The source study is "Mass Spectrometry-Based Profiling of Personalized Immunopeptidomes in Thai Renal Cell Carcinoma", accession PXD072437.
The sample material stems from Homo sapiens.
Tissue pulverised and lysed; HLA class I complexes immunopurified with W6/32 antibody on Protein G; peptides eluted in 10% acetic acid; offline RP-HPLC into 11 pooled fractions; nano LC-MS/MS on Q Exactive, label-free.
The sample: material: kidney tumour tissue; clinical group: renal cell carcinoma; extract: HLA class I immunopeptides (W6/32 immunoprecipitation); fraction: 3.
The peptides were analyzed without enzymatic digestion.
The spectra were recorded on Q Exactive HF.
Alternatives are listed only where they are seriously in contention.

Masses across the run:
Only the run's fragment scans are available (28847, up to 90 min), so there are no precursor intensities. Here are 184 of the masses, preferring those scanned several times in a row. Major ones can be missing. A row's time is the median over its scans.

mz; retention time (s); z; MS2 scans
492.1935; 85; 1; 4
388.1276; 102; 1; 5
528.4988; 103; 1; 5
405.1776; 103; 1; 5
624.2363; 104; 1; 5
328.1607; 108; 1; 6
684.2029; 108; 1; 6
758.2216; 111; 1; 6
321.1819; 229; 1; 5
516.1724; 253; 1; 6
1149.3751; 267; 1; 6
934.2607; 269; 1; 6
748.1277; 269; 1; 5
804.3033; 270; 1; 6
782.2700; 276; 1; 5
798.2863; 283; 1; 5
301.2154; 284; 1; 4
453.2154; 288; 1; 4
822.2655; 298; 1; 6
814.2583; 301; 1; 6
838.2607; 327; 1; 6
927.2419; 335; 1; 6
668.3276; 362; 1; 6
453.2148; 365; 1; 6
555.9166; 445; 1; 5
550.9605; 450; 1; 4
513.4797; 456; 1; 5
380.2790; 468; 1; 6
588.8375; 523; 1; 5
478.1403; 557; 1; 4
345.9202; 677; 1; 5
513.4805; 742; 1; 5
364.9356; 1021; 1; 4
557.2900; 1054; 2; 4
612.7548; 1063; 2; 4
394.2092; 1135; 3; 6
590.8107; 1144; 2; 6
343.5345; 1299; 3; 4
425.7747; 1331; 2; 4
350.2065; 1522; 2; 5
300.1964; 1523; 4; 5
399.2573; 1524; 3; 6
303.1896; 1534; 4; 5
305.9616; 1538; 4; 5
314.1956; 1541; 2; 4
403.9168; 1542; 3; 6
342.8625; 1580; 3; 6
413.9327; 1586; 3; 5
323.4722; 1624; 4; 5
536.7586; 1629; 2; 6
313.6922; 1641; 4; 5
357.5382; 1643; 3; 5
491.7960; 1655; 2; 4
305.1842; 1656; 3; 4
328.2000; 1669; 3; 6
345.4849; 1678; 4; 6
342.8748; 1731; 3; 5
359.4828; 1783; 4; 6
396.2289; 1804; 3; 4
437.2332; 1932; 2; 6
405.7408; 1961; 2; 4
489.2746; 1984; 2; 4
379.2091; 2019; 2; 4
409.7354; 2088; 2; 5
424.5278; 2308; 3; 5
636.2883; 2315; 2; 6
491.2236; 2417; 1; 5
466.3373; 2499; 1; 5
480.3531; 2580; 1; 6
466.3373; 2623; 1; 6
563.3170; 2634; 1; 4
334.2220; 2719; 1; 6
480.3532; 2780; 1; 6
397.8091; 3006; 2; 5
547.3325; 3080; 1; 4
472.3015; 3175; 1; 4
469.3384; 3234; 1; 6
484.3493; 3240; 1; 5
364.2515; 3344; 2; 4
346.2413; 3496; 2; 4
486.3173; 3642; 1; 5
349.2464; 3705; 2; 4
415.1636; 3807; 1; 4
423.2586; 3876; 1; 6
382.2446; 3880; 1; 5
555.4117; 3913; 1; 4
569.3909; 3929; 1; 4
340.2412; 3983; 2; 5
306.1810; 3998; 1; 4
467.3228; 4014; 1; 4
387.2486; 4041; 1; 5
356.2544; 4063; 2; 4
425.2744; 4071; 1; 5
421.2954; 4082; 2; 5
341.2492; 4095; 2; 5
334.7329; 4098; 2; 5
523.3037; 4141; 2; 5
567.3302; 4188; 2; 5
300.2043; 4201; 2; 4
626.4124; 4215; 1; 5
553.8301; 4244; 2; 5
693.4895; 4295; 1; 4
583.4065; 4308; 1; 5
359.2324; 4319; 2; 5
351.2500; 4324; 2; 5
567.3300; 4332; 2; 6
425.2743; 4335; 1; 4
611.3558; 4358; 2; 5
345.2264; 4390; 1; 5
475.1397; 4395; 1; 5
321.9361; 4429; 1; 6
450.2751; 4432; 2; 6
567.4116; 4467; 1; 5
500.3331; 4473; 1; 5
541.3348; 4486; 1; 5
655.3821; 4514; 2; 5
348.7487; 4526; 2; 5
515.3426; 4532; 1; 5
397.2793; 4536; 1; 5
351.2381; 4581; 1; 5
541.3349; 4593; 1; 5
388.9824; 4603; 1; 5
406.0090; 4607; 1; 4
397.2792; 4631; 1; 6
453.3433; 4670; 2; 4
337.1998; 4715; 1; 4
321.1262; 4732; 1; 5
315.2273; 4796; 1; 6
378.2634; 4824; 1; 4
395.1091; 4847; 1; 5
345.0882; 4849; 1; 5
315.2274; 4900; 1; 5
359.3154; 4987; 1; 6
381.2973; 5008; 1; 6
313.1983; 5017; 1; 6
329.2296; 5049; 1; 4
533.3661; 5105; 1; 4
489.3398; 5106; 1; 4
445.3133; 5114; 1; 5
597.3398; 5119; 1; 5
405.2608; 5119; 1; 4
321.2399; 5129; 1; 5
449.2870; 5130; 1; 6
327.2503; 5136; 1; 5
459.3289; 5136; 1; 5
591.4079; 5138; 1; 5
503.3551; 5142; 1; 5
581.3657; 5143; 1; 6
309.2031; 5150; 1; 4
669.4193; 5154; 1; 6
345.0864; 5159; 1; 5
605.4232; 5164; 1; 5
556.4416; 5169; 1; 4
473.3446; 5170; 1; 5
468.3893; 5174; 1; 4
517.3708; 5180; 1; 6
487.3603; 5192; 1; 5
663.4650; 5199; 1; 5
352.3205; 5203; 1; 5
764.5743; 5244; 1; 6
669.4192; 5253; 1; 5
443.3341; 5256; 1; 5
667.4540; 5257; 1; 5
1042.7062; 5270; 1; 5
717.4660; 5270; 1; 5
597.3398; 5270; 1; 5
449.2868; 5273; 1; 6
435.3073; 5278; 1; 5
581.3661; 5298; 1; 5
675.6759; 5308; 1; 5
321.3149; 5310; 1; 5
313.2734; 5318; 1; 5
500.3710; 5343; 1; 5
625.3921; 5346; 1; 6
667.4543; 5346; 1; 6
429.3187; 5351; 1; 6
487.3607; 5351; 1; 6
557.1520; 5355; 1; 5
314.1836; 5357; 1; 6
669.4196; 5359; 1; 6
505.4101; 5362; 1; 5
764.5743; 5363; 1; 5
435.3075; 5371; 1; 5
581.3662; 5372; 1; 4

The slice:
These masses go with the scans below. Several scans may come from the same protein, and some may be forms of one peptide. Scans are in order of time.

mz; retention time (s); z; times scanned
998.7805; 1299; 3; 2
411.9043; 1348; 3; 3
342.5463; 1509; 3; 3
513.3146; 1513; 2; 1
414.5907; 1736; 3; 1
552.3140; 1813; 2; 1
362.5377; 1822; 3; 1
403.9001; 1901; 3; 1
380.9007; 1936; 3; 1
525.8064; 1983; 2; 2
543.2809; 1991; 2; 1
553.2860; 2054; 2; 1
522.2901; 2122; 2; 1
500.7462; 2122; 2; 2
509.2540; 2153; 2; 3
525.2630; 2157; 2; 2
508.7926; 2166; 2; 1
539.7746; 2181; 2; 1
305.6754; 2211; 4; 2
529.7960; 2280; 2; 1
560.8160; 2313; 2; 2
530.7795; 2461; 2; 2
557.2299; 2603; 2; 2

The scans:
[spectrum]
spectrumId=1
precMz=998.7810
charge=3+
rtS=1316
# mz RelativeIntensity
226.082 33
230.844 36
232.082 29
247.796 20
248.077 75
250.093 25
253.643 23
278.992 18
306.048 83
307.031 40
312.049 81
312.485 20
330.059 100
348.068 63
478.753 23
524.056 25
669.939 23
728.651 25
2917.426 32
Labelled peaks: no ion series assigned
Best match: no reliable match

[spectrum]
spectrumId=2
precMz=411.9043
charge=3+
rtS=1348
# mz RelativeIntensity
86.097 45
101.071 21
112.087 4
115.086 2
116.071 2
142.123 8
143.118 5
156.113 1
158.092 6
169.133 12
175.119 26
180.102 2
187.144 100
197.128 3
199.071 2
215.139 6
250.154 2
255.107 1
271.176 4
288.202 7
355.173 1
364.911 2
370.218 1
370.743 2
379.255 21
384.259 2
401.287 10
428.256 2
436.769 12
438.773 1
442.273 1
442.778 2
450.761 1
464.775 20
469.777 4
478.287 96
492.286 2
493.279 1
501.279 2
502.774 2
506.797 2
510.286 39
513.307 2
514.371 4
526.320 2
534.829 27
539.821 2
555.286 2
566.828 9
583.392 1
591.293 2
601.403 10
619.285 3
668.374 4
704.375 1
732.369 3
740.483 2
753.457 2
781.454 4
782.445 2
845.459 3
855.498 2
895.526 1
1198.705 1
Labelled peaks: 175.119 is y1; 288.202 is y2; 401.287 is y3; 514.371 is y4; 601.403 is y5; 379.255 is y6^2+; 436.769 is y7^2+; 510.286 is y8^2+; 566.828 is y9^2+; 215.139 is b2; 158.092 is y1-17; 271.176 is y2-17; 384.259 is y3-17; 583.392 is y5-18; 740.483 is y6-17; 370.743 is y6-17^2+; 855.498 is y7-17; 428.256 is y7-17^2+; 478.287 is y8-64^2+; 501.279 is y8-18^2+; 534.829 is y9-64^2+; 197.128 is b2-18; 187.144 is a2; 86.097 is L/I immonium; 112.087 is R-17 immonium
Best match: TIM(+15.99)DRSIILR
Confidence: 0.99
Protein: Ubiquitin conjugation factor E4 B (UBE4B, O95155)

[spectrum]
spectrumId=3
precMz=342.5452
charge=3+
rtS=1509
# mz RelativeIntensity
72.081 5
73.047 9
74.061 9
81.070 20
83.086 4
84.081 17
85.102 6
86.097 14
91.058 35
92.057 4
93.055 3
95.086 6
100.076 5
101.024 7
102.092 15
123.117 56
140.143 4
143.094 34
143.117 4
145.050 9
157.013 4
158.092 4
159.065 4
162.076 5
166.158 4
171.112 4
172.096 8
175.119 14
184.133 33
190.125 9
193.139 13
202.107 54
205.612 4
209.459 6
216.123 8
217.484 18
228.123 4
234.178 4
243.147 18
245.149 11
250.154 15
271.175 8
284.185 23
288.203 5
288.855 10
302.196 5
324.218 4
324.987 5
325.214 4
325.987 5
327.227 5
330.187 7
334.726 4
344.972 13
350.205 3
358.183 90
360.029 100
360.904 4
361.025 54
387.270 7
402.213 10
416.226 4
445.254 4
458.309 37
Labelled peaks: 175.119 is y1; 288.203 is y2; 387.270 is y3; 458.309 is y4; 334.726 is y6^2+; 358.183 is b3; 228.123 is b4^2+; 158.092 is y1-17; 271.175 is y2-17; 330.187 is a3; 72.081 is V immonium; 86.097 is L/I immonium
Best match: RSNPLAVLR
Confidence: 0.99
Protein: (Lyso)-N-acylphosphatidylethanolamine lipase (ABHD4, Q8TB40)

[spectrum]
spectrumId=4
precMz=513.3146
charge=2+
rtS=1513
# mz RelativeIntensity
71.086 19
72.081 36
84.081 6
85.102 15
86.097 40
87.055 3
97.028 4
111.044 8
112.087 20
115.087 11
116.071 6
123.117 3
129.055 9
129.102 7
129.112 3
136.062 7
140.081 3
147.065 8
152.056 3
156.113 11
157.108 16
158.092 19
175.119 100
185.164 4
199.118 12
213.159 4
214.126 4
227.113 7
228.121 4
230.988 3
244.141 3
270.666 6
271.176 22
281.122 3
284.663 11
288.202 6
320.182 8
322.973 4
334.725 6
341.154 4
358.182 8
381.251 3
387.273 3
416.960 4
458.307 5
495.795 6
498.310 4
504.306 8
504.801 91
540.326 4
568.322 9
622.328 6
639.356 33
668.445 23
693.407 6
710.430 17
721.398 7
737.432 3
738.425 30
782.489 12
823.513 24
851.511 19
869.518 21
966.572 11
Same neutral mass as scan 3, at another charge and at about the same time. Shared peaks include that scan's b3, b4^2+, y1, y2, y3, y4 and y6^2+.
Labelled peaks: 175.119 is y1; 288.202 is y2; 387.273 is y3; 458.307 is y4; 668.445 is y6; 334.725 is y6^2+; 782.489 is y7; 869.518 is y8; 244.141 is b2; 358.182 is b3; 228.121 is b4^2+; 568.322 is b5; 284.663 is b5^2+; 639.356 is b6; 320.182 is b6^2+; 738.425 is b7; 851.511 is b8; 157.108 is y1-18; 158.092 is y1-17; 271.176 is y2-17; 227.113 is b2-17; 341.154 is b3-17; 622.328 is b6-17; 721.398 is b7-17; 129.112 is a1; 540.326 is a5; 710.430 is a7; 823.513 is a8; 504.306 is precursor-18^2+; 504.801 is precursor-17^2+; 185.164 is internal VL-28; 213.159 is internal VL; 381.251 is internal PLAV; 72.081 is V immonium; 86.097 is L/I immonium; 87.055 is N immonium; 112.087 is R-17 immonium
Best match: RSNPLAVLR
Confidence: 0.99
Protein: (Lyso)-N-acylphosphatidylethanolamine lipase (ABHD4, Q8TB40)

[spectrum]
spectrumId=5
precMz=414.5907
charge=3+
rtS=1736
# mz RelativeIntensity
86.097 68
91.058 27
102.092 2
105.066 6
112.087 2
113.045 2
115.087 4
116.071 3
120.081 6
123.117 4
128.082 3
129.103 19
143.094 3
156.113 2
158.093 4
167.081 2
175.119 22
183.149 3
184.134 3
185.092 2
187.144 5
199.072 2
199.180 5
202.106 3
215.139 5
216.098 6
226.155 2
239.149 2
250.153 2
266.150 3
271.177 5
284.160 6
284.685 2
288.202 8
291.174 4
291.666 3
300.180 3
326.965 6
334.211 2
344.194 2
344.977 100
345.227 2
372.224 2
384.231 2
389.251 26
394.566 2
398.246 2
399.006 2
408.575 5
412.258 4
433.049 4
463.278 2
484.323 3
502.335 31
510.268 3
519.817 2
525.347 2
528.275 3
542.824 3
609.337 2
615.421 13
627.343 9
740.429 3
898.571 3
Labelled peaks: 175.119 is y1; 288.202 is y2; 389.251 is y3; 502.335 is y4; 615.421 is y5; 898.571 is y8; 216.098 is b2; 344.194 is b3; 528.275 is b5; 627.343 is b6; 740.429 is b7; 158.093 is y1-17; 271.177 is y2-17; 372.224 is y3-17; 484.323 is y4-18; 199.072 is b2-17; 510.268 is b5-18; 609.337 is b6-18; 167.081 is internal PS-18; 185.092 is internal PS; 187.144 is internal LT-28; 215.139 is internal LT; 226.155 is internal KP; 266.150 is internal PSV-18; 284.160 is internal PSV; 412.258 is internal KPSV; 86.097 is L/I immonium; 112.087 is R-17 immonium
Best match: SQKPSVLLTLR
Confidence: 0.99
Protein: Xaa-Pro dipeptidase (PEPD, P12955)

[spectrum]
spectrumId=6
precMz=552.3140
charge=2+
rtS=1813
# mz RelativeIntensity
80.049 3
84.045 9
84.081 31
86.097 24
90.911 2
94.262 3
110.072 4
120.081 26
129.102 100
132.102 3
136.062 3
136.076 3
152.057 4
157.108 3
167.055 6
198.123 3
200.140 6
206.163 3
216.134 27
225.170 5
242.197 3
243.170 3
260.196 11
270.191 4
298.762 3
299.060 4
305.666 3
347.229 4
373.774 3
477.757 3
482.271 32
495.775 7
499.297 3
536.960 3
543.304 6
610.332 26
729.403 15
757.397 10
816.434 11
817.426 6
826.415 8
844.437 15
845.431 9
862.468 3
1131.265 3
Labelled peaks: 132.102 is y1; 260.196 is y2; 347.229 is y3; 270.191 is b2; 482.271 is b4; 610.332 is b5; 305.666 is b5^2+; 757.397 is b6; 844.437 is b7; 243.170 is y2-17; 816.434 is y7-18; 826.415 is b7-18; 477.757 is b8-18^2+; 242.197 is a2; 729.403 is a6; 543.304 is precursor-18^2+; 198.123 is internal SK-18; 216.134 is internal SK; 84.045 is Q-17 immonium; 84.081 is K-17 immonium; 86.097 is L/I immonium; 120.081 is F immonium
Best match: RLPDQFSKL
Confidence: 0.99
Protein: Rap guanine nucleotide exchange factor 6 (RAPGEF6, Q8TEU7)

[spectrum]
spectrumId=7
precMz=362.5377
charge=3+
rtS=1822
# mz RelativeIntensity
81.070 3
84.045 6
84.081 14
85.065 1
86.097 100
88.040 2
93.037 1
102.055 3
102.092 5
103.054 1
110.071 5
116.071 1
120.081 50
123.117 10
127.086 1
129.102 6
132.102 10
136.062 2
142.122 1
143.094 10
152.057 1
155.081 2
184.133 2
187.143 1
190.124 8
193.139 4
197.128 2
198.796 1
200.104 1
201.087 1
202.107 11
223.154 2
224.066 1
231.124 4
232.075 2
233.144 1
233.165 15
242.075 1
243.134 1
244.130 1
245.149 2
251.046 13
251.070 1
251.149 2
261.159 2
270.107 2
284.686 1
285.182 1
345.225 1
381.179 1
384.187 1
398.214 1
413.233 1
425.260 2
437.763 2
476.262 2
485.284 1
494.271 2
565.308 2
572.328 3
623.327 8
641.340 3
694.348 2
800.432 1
Labelled peaks: 132.102 is y1; 261.159 is b2; 641.340 is b5; 413.233 is b7^2+; 243.134 is y2-18; 244.130 is b4-17^2+; 623.327 is b5-18; 233.165 is a2; 201.087 is internal AE; 223.154 is internal HI-28; 251.149 is internal HI; 494.271 is internal IDKH; 84.045 is E-18 immonium; 84.081 is K-17 immonium; 86.097 is L/I immonium; 88.040 is D immonium; 102.055 is E immonium; 110.071 is H immonium; 120.081 is F immonium
Best match: FIDKHIAEL
Confidence: 0.90
Protein: Nck-associated protein 1 (NCKAP1, Q9Y2A7)

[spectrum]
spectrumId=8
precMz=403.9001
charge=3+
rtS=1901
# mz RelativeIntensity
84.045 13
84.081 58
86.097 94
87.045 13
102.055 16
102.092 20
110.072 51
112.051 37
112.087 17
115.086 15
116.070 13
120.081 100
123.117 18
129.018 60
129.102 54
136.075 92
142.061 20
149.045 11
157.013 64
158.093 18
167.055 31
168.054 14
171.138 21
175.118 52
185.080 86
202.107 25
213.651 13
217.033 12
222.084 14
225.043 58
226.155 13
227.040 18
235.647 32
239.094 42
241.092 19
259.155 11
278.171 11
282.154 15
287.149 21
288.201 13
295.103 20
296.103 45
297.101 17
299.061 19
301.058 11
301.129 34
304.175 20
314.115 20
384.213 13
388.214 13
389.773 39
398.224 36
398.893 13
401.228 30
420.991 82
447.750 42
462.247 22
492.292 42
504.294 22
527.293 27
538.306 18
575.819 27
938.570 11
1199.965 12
Labelled peaks: 175.118 is y1; 288.201 is y2; 492.292 is y4; 527.293 is y8^2+; 213.651 is b3^2+; 278.171 is b4^2+; 388.214 is b6^2+; 158.093 is y1-17; 538.306 is b4-17; 398.224 is precursor-17^3+; 84.045 is E-18 immonium; 86.097 is L/I immonium; 102.055 is E immonium; 112.087 is R-17 immonium; 120.081 is F immonium; 136.075 is Y immonium
Best match: RLREYGFLR
Confidence: 0.99
Protein: Zinc finger and SCAN domain-containing protein 29 (ZSCAN29, Q8IWY8)

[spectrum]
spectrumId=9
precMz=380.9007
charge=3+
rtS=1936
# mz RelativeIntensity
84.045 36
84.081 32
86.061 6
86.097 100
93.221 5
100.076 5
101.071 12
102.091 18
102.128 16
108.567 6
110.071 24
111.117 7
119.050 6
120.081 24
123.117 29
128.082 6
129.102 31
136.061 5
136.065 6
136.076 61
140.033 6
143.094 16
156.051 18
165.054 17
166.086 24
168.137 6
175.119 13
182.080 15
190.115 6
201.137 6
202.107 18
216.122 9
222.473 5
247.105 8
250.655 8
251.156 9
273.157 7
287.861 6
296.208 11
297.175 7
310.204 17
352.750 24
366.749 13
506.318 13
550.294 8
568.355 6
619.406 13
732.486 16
Labelled peaks: 182.080 is y1; 506.318 is b4; 619.406 is b5; 310.204 is b5^2+; 732.486 is b6; 366.749 is b6^2+; 84.045 is Q-17 immonium; 86.097 is L/I immonium; 101.071 is Q immonium; 110.071 is H immonium; 136.076 is Y immonium
Best match: VLRHLIVQY
Confidence: 0.98
Protein: Small G protein signaling modulator 3 (SGSM3, Q96HU1)

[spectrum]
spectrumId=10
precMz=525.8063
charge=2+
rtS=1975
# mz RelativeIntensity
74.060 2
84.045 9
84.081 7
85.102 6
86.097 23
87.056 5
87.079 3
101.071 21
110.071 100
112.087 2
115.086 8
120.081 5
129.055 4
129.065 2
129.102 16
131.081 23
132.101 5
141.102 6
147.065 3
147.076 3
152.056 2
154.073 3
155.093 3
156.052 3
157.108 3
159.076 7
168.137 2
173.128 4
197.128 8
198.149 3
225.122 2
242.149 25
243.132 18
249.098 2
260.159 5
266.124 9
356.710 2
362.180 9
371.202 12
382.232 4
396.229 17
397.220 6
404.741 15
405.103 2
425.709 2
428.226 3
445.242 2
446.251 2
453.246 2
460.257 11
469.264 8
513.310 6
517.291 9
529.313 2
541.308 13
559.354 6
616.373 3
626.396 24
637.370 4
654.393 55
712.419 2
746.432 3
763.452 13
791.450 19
Labelled peaks: 132.101 is y1; 260.159 is y2; 397.220 is y3; 371.202 is b3; 428.226 is b4; 541.308 is b5; 654.393 is b6; 791.450 is b7; 396.229 is b7^2+; 460.257 is b8^2+; 242.149 is y2-18; 243.132 is y2-17; 637.370 is b6-17; 513.310 is a5; 626.396 is a6; 763.452 is a7; 517.291 is precursor-17^2+; 266.124 is internal HQ; 84.045 is Q-17 immonium; 86.097 is L/I immonium; 101.071 is Q immonium; 110.071 is H immonium; 112.087 is R-17 immonium
Best match: RVDGLLHQL
Confidence: 0.95
Protein: Puratrophin-1 (PLEKHG4, Q58EX7)

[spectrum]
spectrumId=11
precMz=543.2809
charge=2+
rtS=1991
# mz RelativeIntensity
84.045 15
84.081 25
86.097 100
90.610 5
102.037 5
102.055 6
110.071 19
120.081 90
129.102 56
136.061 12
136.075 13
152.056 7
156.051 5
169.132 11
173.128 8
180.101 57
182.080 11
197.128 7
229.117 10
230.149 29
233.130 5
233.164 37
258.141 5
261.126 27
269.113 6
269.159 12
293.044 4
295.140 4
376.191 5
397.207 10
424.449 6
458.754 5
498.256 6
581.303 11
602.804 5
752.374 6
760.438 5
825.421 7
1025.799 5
Labelled peaks: 182.080 is y1; 269.113 is y2; 397.207 is y3; 498.256 is y4; 261.126 is b2; 197.128 is b2-64; 233.130 is a2; 84.081 is K-17 immonium; 86.097 is L/I immonium; 136.075 is Y immonium
Best match: LM(+15.99)IDVTKSY
Confidence: 0.99
Protein: Dynactin subunit 5 (DCTN5, Q9BTE1)

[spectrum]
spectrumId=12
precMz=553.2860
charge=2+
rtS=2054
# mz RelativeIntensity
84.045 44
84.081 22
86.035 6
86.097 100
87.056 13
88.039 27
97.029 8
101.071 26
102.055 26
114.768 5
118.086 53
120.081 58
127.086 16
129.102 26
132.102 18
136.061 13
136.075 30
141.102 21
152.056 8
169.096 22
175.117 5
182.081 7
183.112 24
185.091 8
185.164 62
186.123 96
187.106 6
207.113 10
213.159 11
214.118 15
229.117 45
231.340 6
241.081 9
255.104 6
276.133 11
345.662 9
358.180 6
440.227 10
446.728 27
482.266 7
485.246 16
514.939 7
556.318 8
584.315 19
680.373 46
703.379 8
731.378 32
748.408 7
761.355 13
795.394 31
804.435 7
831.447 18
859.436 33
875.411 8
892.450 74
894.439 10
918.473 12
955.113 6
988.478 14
Labelled peaks: 118.086 is y1; 892.450 is y7; 446.728 is y7^2+; 214.118 is b2; 485.246 is b4; 584.315 is b5; 731.378 is b6; 859.436 is b7; 988.478 is b8; 229.117 is y2-18; 875.411 is y7-17; 87.056 is a1; 186.123 is a2; 556.318 is a5; 831.447 is a7; 84.045 is E-18 immonium; 88.039 is D immonium; 101.071 is Q immonium; 102.055 is E immonium; 120.081 is F immonium
Best match: NVDRVFQEV
Confidence: 0.95
Protein: Arf-GAP with GTPase, ANK repeat and PH domain-containing protein 2 (AGAP2, Q99490)

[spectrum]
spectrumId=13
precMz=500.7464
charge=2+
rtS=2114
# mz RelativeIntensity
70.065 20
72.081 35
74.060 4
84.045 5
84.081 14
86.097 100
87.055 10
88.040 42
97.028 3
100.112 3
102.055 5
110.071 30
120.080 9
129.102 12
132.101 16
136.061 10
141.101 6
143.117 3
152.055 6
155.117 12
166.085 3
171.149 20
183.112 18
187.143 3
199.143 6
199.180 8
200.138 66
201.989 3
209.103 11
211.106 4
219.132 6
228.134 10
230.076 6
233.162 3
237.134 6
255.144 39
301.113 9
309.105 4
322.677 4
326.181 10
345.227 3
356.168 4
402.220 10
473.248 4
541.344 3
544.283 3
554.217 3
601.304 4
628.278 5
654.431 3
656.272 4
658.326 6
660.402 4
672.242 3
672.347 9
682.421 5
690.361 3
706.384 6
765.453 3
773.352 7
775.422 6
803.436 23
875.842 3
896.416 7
Labelled peaks: 255.144 is y2; 326.181 is y3; 473.248 is y4; 544.283 is y5; 658.326 is y6; 773.352 is y7; 228.134 is b2; 237.134 is y2-18; 211.106 is b2-17; 87.055 is a1; 200.138 is a2; 209.103 is internal AH; 230.076 is internal DN; 301.113 is internal DNA; 356.168 is internal FAH; 72.081 is V immonium; 86.097 is L/I immonium; 88.040 is D immonium; 110.071 is H immonium; 120.080 is F immonium
Best match: NLDNAFAHV
Confidence: 0.99
Protein: Guanine nucleotide exchange factor subunit RIC1 (RIC1, Q4ADV7)

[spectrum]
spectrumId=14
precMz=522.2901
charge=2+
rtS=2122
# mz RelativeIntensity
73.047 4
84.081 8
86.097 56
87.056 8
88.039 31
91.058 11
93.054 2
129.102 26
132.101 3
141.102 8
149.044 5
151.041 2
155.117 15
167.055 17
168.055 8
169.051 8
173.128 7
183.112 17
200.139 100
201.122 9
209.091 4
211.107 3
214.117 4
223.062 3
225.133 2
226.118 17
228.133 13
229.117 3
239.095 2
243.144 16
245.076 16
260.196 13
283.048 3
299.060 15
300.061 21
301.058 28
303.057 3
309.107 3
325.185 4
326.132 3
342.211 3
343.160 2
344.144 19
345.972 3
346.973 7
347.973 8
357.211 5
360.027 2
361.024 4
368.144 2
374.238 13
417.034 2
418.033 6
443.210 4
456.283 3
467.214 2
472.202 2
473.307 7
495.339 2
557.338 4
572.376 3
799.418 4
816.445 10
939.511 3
Labelled peaks: 132.101 is y1; 260.196 is y2; 374.238 is y3; 473.307 is y4; 572.376 is y5; 816.445 is y7; 228.133 is b2; 343.160 is b3; 472.202 is b4; 357.211 is y3-17; 456.283 is y4-17; 799.418 is y7-17; 211.107 is b2-17; 326.132 is b3-17; 87.056 is a1; 200.139 is a2; 342.211 is internal VNK; 344.144 is internal DEV; 443.210 is internal DEVV; 84.081 is K-17 immonium; 86.097 is L/I immonium; 88.039 is D immonium
Best match: NIDEVVNKI
Confidence: 0.99
Protein: Vacuolar protein sorting-associated protein 53 homolog (VPS53, Q5VIR6)

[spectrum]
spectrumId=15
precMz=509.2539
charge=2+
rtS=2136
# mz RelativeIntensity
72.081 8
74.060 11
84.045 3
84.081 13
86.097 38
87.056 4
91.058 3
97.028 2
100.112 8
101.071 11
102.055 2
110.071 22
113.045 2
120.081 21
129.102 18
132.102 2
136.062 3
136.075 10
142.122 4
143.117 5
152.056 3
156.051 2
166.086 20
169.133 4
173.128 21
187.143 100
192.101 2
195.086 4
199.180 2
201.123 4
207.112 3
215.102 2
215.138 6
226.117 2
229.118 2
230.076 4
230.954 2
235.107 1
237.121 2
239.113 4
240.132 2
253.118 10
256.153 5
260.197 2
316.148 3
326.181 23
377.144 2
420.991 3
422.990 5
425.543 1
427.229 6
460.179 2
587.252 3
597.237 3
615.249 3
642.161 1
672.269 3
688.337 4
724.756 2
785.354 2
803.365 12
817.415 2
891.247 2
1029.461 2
Labelled peaks: 132.102 is y1; 326.181 is y3; 427.229 is y4; 688.337 is y6; 803.365 is y7; 215.138 is b2; 785.354 is y7-18; 74.060 is a1; 187.143 is a2; 195.086 is internal HG; 201.123 is internal ID-28; 229.118 is internal ID; 230.076 is internal DN; 239.113 is internal TH; 377.144 is internal DNF; 86.097 is L/I immonium; 87.056 is N immonium; 110.071 is H immonium; 120.081 is F immonium
Best match: TIDNFTHGL
Confidence: 0.98
Protein: Zinc transporter ZIP13 (SLC39A13, Q96H72)

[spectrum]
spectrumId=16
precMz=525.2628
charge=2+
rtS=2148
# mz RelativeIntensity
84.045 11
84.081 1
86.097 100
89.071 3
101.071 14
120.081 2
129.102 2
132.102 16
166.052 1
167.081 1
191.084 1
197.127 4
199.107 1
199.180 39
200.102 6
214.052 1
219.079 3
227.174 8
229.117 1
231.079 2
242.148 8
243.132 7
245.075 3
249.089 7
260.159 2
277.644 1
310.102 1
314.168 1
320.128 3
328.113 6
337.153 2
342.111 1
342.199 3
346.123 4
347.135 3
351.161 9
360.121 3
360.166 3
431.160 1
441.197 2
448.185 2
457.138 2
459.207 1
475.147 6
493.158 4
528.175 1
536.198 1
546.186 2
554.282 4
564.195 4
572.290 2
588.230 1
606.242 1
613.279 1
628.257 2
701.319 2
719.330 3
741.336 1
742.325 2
Labelled peaks: 132.102 is y1; 260.159 is y2; 227.174 is b2; 342.199 is b3; 572.290 is b5; 719.330 is b6; 242.148 is y2-18; 243.132 is y2-17; 314.168 is y3-17; 554.282 is b5-18; 701.319 is b6-18; 199.180 is a2; 191.084 is internal M(+15.99)A-28; 200.102 is internal AQ; 219.079 is internal M(+15.99)A; 229.117 is internal ID; 231.079 is internal TM(+15.99)-18; 245.075 is internal DE; 249.089 is internal TM(+15.99); 320.128 is internal TM(+15.99)A; 328.113 is internal DET-18; 346.123 is internal DET; 347.135 is internal M(+15.99)AQ; 448.185 is internal TM(+15.99)AQ; 459.207 is internal IDET; 493.158 is internal DETM(+15.99); 84.045 is E-18 immonium; 86.097 is L/I immonium; 101.071 is Q immonium
Best match: IIDETM(+15.99)AQL
Confidence: 0.99
Protein: Structural maintenance of chromosomes protein 1A (SMC1A, Q14683)

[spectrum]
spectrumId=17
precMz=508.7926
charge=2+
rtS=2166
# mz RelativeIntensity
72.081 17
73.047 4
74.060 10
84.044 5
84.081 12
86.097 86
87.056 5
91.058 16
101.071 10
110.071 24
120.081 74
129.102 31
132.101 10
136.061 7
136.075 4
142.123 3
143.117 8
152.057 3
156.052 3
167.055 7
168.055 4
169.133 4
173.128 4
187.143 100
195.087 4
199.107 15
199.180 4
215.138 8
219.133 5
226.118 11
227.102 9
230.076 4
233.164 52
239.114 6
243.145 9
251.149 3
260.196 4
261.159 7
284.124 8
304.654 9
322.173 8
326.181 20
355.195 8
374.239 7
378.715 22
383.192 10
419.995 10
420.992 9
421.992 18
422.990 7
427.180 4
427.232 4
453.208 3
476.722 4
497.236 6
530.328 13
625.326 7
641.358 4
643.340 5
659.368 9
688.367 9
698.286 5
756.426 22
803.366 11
Labelled peaks: 132.101 is y1; 260.196 is y2; 374.239 is y3; 530.328 is y5; 659.368 is y6; 756.426 is y7; 378.715 is y7^2+; 261.159 is b2; 643.340 is b6; 641.358 is y6-18; 625.326 is b6-18; 233.164 is a2; 199.107 is internal PE-28; 227.102 is internal PE; 243.145 is internal NK; 284.124 is internal PEG; 383.192 is internal PEGV; 497.236 is internal PEGVN; 72.081 is V immonium; 84.044 is E-18 immonium; 84.081 is K-17 immonium; 86.097 is L/I immonium; 87.056 is N immonium; 120.081 is F immonium
Best match: FLPEGVNKL
Confidence: 0.99
Protein: Terminal nucleotidyltransferase 5C (TENT5C, Q5VWP2)

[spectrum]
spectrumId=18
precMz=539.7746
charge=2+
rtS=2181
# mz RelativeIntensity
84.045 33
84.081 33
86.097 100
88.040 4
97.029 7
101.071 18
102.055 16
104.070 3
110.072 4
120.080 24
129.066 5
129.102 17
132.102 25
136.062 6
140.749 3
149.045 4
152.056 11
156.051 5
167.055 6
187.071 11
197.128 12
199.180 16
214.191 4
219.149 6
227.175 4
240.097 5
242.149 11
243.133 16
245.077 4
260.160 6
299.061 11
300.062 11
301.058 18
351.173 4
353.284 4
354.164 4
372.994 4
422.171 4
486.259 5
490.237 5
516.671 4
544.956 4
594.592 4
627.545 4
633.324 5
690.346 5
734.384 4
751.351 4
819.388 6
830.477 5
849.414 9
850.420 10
Labelled peaks: 132.102 is y1; 260.160 is y2; 486.259 is b4; 633.324 is b5; 690.346 is b6; 819.388 is b7; 242.149 is y2-18; 243.133 is y2-17; 214.191 is a2; 84.045 is E-18 immonium; 84.081 is K-17 immonium; 86.097 is L/I immonium; 88.040 is D immonium; 101.071 is Q immonium; 102.055 is E immonium; 120.080 is F immonium
Best match: KLDEFGEQL
Confidence: 0.99
Protein: Sarcoplasmic/endoplasmic reticulum calcium ATPase 1 (ATP2A1, O14983) (or a close relative)

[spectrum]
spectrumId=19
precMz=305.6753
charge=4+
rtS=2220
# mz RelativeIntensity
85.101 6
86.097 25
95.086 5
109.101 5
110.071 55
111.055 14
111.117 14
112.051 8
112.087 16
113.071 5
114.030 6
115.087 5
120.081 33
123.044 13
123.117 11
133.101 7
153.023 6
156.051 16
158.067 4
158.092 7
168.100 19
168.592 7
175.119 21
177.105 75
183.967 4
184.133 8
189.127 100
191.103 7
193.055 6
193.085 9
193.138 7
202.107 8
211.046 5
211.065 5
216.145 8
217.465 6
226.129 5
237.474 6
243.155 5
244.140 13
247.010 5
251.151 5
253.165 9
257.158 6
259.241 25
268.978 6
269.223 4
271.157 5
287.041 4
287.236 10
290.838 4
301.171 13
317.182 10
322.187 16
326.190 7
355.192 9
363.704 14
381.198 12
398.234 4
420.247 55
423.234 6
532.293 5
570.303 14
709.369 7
Labelled peaks: 175.119 is y1; 322.187 is y2; 423.234 is y3; 570.303 is y4; 363.704 is y5^2+; 420.247 is y6^2+; 326.190 is y7^3+; 532.293 is y8^2+; 244.140 is b2; 381.198 is b3; 191.103 is b3^2+; 217.465 is b5^3+; 158.092 is y1-17; 226.129 is b2-18; 317.182 is b5-17^2+; 216.145 is a2; 301.171 is precursor-18^4+; 251.151 is internal HL; 86.097 is L/I immonium; 110.071 is H immonium; 112.087 is R-17 immonium; 120.081 is F immonium
Best match: RSHLRFTFR
Confidence: 0.99
Protein: Dedicator of cytokinesis protein 1 (DOCK1, Q14185)

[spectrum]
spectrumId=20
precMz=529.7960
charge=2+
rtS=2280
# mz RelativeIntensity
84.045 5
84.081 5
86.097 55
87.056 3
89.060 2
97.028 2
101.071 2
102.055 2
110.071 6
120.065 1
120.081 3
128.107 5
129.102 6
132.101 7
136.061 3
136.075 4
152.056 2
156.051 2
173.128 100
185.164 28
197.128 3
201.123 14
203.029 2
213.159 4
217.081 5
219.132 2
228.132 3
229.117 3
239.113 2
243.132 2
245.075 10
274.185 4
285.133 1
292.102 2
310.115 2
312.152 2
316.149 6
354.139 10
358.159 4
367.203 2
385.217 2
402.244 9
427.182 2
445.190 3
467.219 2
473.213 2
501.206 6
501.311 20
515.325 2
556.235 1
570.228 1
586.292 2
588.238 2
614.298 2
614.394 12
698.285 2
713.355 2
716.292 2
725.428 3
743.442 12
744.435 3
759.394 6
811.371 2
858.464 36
Labelled peaks: 274.185 is y2; 402.244 is y3; 501.311 is y4; 614.394 is y5; 743.442 is y6; 858.464 is y7; 201.123 is b2; 316.149 is b3; 445.190 is b4; 385.217 is y3-17; 725.428 is y6-18; 427.182 is b4-18; 173.128 is a2; 185.164 is internal IV-28; 213.159 is internal IV; 217.081 is internal DE-28; 228.132 is internal VQ; 229.117 is internal ID; 243.132 is internal EI; 245.075 is internal DE; 358.159 is internal IDE; 84.045 is E-18 immonium; 86.097 is L/I immonium; 101.071 is Q immonium; 102.055 is E immonium
Best match: SIDEIVQRV
Confidence: 0.99
Protein: E3 ubiquitin-protein ligase TTC3 (TTC3, P53804)

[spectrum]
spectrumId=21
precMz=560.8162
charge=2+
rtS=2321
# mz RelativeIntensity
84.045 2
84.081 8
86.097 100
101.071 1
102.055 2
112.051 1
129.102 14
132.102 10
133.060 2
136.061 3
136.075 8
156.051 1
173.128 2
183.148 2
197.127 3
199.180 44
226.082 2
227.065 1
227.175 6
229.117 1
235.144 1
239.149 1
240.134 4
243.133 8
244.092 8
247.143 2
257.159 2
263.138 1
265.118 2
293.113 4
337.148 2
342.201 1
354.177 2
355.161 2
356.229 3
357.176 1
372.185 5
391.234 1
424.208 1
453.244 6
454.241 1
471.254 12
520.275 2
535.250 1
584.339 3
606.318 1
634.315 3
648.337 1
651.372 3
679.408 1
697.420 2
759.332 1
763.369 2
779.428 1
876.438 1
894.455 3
Labelled peaks: 132.102 is y1; 424.208 is y3; 651.372 is y5; 779.428 is y6; 894.455 is y7; 227.175 is b2; 342.201 is b3; 697.420 is b6; 243.133 is y2-18; 876.438 is y7-18; 679.408 is b6-18; 199.180 is a2; 229.117 is internal ID; 235.144 is internal VY-28; 244.092 is internal DQ; 257.159 is internal QK; 263.138 is internal VY; 265.118 is internal YE-28; 293.113 is internal YE; 356.229 is internal QKV; 357.176 is internal IDQ; 372.185 is internal DQK; 391.234 is internal KVY; 471.254 is internal DQKV; 520.275 is internal KVYE; 84.045 is E-18 immonium; 84.081 is K-17 immonium; 86.097 is L/I immonium; 101.071 is Q immonium; 102.055 is E immonium; 136.075 is Y immonium
Best match: LIDQKVYEL
Confidence: 0.98
Protein: Eukaryotic translation initiation factor 3 subunit L (EIF3L, Q9Y262)

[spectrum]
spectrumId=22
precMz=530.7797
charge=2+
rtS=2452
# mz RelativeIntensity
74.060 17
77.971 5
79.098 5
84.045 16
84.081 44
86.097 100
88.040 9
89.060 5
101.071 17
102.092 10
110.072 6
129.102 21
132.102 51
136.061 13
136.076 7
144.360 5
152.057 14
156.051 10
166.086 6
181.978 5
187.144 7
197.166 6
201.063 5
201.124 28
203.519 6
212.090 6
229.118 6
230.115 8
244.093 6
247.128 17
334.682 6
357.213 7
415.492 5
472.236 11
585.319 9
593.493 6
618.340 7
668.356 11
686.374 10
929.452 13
Labelled peaks: 132.102 is y1; 247.128 is y2; 357.213 is b3; 472.236 is b4; 585.319 is b5; 686.374 is b6; 929.452 is b8; 229.118 is y2-18; 668.356 is b6-18; 334.682 is b6-18^2+; 230.115 is internal TQ; 244.093 is internal QD; 74.060 is T immonium; 84.045 is Q-17 immonium; 84.081 is K-17 immonium; 86.097 is L/I immonium; 88.040 is D immonium; 101.071 is Q immonium
Best match: KLDDLTQDL
Confidence: 0.99
Protein: Centrosomal protein 43 (CEP43, O95684)

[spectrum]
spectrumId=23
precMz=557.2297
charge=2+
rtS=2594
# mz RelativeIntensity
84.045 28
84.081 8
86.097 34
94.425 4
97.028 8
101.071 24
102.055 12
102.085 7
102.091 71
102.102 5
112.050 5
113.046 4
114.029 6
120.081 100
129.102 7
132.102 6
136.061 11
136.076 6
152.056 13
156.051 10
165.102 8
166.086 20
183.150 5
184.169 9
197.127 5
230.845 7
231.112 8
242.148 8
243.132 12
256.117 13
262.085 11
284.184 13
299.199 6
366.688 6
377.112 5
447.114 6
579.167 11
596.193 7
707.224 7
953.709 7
Labelled peaks: 132.102 is y1; 262.085 is b2; 377.112 is b3; 579.167 is b5; 707.224 is b6; 242.148 is y2-18; 243.132 is y2-17; 447.114 is b4-17; 84.045 is Q-17 immonium; 86.097 is L/I immonium; 101.071 is Q immonium; 120.081 is F immonium
Best match: NM(+15.99)DSDQFQL
Confidence: 0.90
Protein: Unconventional myosin-Ie (MYO1E, Q12965)

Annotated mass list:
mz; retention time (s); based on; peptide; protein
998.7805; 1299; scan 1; unknown; -
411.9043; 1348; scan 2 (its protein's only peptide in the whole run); TIM(+15.99)DRSIILR; UBE4B (rests on one peptide)
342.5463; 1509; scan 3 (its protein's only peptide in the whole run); RSNPLAVLR; ABHD4 (rests on one peptide)
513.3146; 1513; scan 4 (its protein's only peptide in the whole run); RSNPLAVLR; ABHD4 (rests on one peptide)
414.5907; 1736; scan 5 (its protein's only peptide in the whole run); SQKPSVLLTLR; PEPD (rests on one peptide)
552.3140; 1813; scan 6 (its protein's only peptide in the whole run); RLPDQFSKL; RAPGEF6 (rests on one peptide)
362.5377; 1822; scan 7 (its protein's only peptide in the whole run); FIDKHIAEL; NCKAP1 (rests on one peptide)
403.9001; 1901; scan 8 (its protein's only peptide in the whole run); RLREYGFLR; ZSCAN29 (rests on one peptide)
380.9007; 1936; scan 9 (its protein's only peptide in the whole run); VLRHLIVQY; SGSM3 (rests on one peptide)
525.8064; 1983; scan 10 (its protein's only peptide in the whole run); RVDGLLHQL; PLEKHG4 (rests on one peptide)
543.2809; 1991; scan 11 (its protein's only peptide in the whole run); LM(+15.99)IDVTKSY; DCTN5 (rests on one peptide)
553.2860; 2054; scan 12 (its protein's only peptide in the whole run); NVDRVFQEV; AGAP2 (rests on one peptide)
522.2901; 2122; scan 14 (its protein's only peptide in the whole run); NIDEVVNKI; VPS53 (rests on one peptide)
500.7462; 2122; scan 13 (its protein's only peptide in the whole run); NLDNAFAHV; RIC1 (rests on one peptide)
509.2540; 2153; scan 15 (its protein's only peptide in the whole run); TIDNFTHGL; SLC39A13 (rests on one peptide)
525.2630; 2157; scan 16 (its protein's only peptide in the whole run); IIDETM(+15.99)AQL; SMC1A (rests on one peptide)
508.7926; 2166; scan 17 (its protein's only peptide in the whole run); FLPEGVNKL; TENT5C (rests on one peptide)
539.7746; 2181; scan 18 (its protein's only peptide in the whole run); KLDEFGEQL; ATP2A1 (or a close relative) (rests on one peptide)
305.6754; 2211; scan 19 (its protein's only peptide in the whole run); RSHLRFTFR; DOCK1 (rests on one peptide)
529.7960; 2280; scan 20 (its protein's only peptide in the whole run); SIDEIVQRV; TTC3 (rests on one peptide)
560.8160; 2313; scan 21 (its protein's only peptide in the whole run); LIDQKVYEL; EIF3L (rests on one peptide)
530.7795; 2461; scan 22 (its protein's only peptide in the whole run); KLDDLTQDL; CEP43 (rests on one peptide)
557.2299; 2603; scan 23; NM(+15.99)DSDQFQL; MYO1E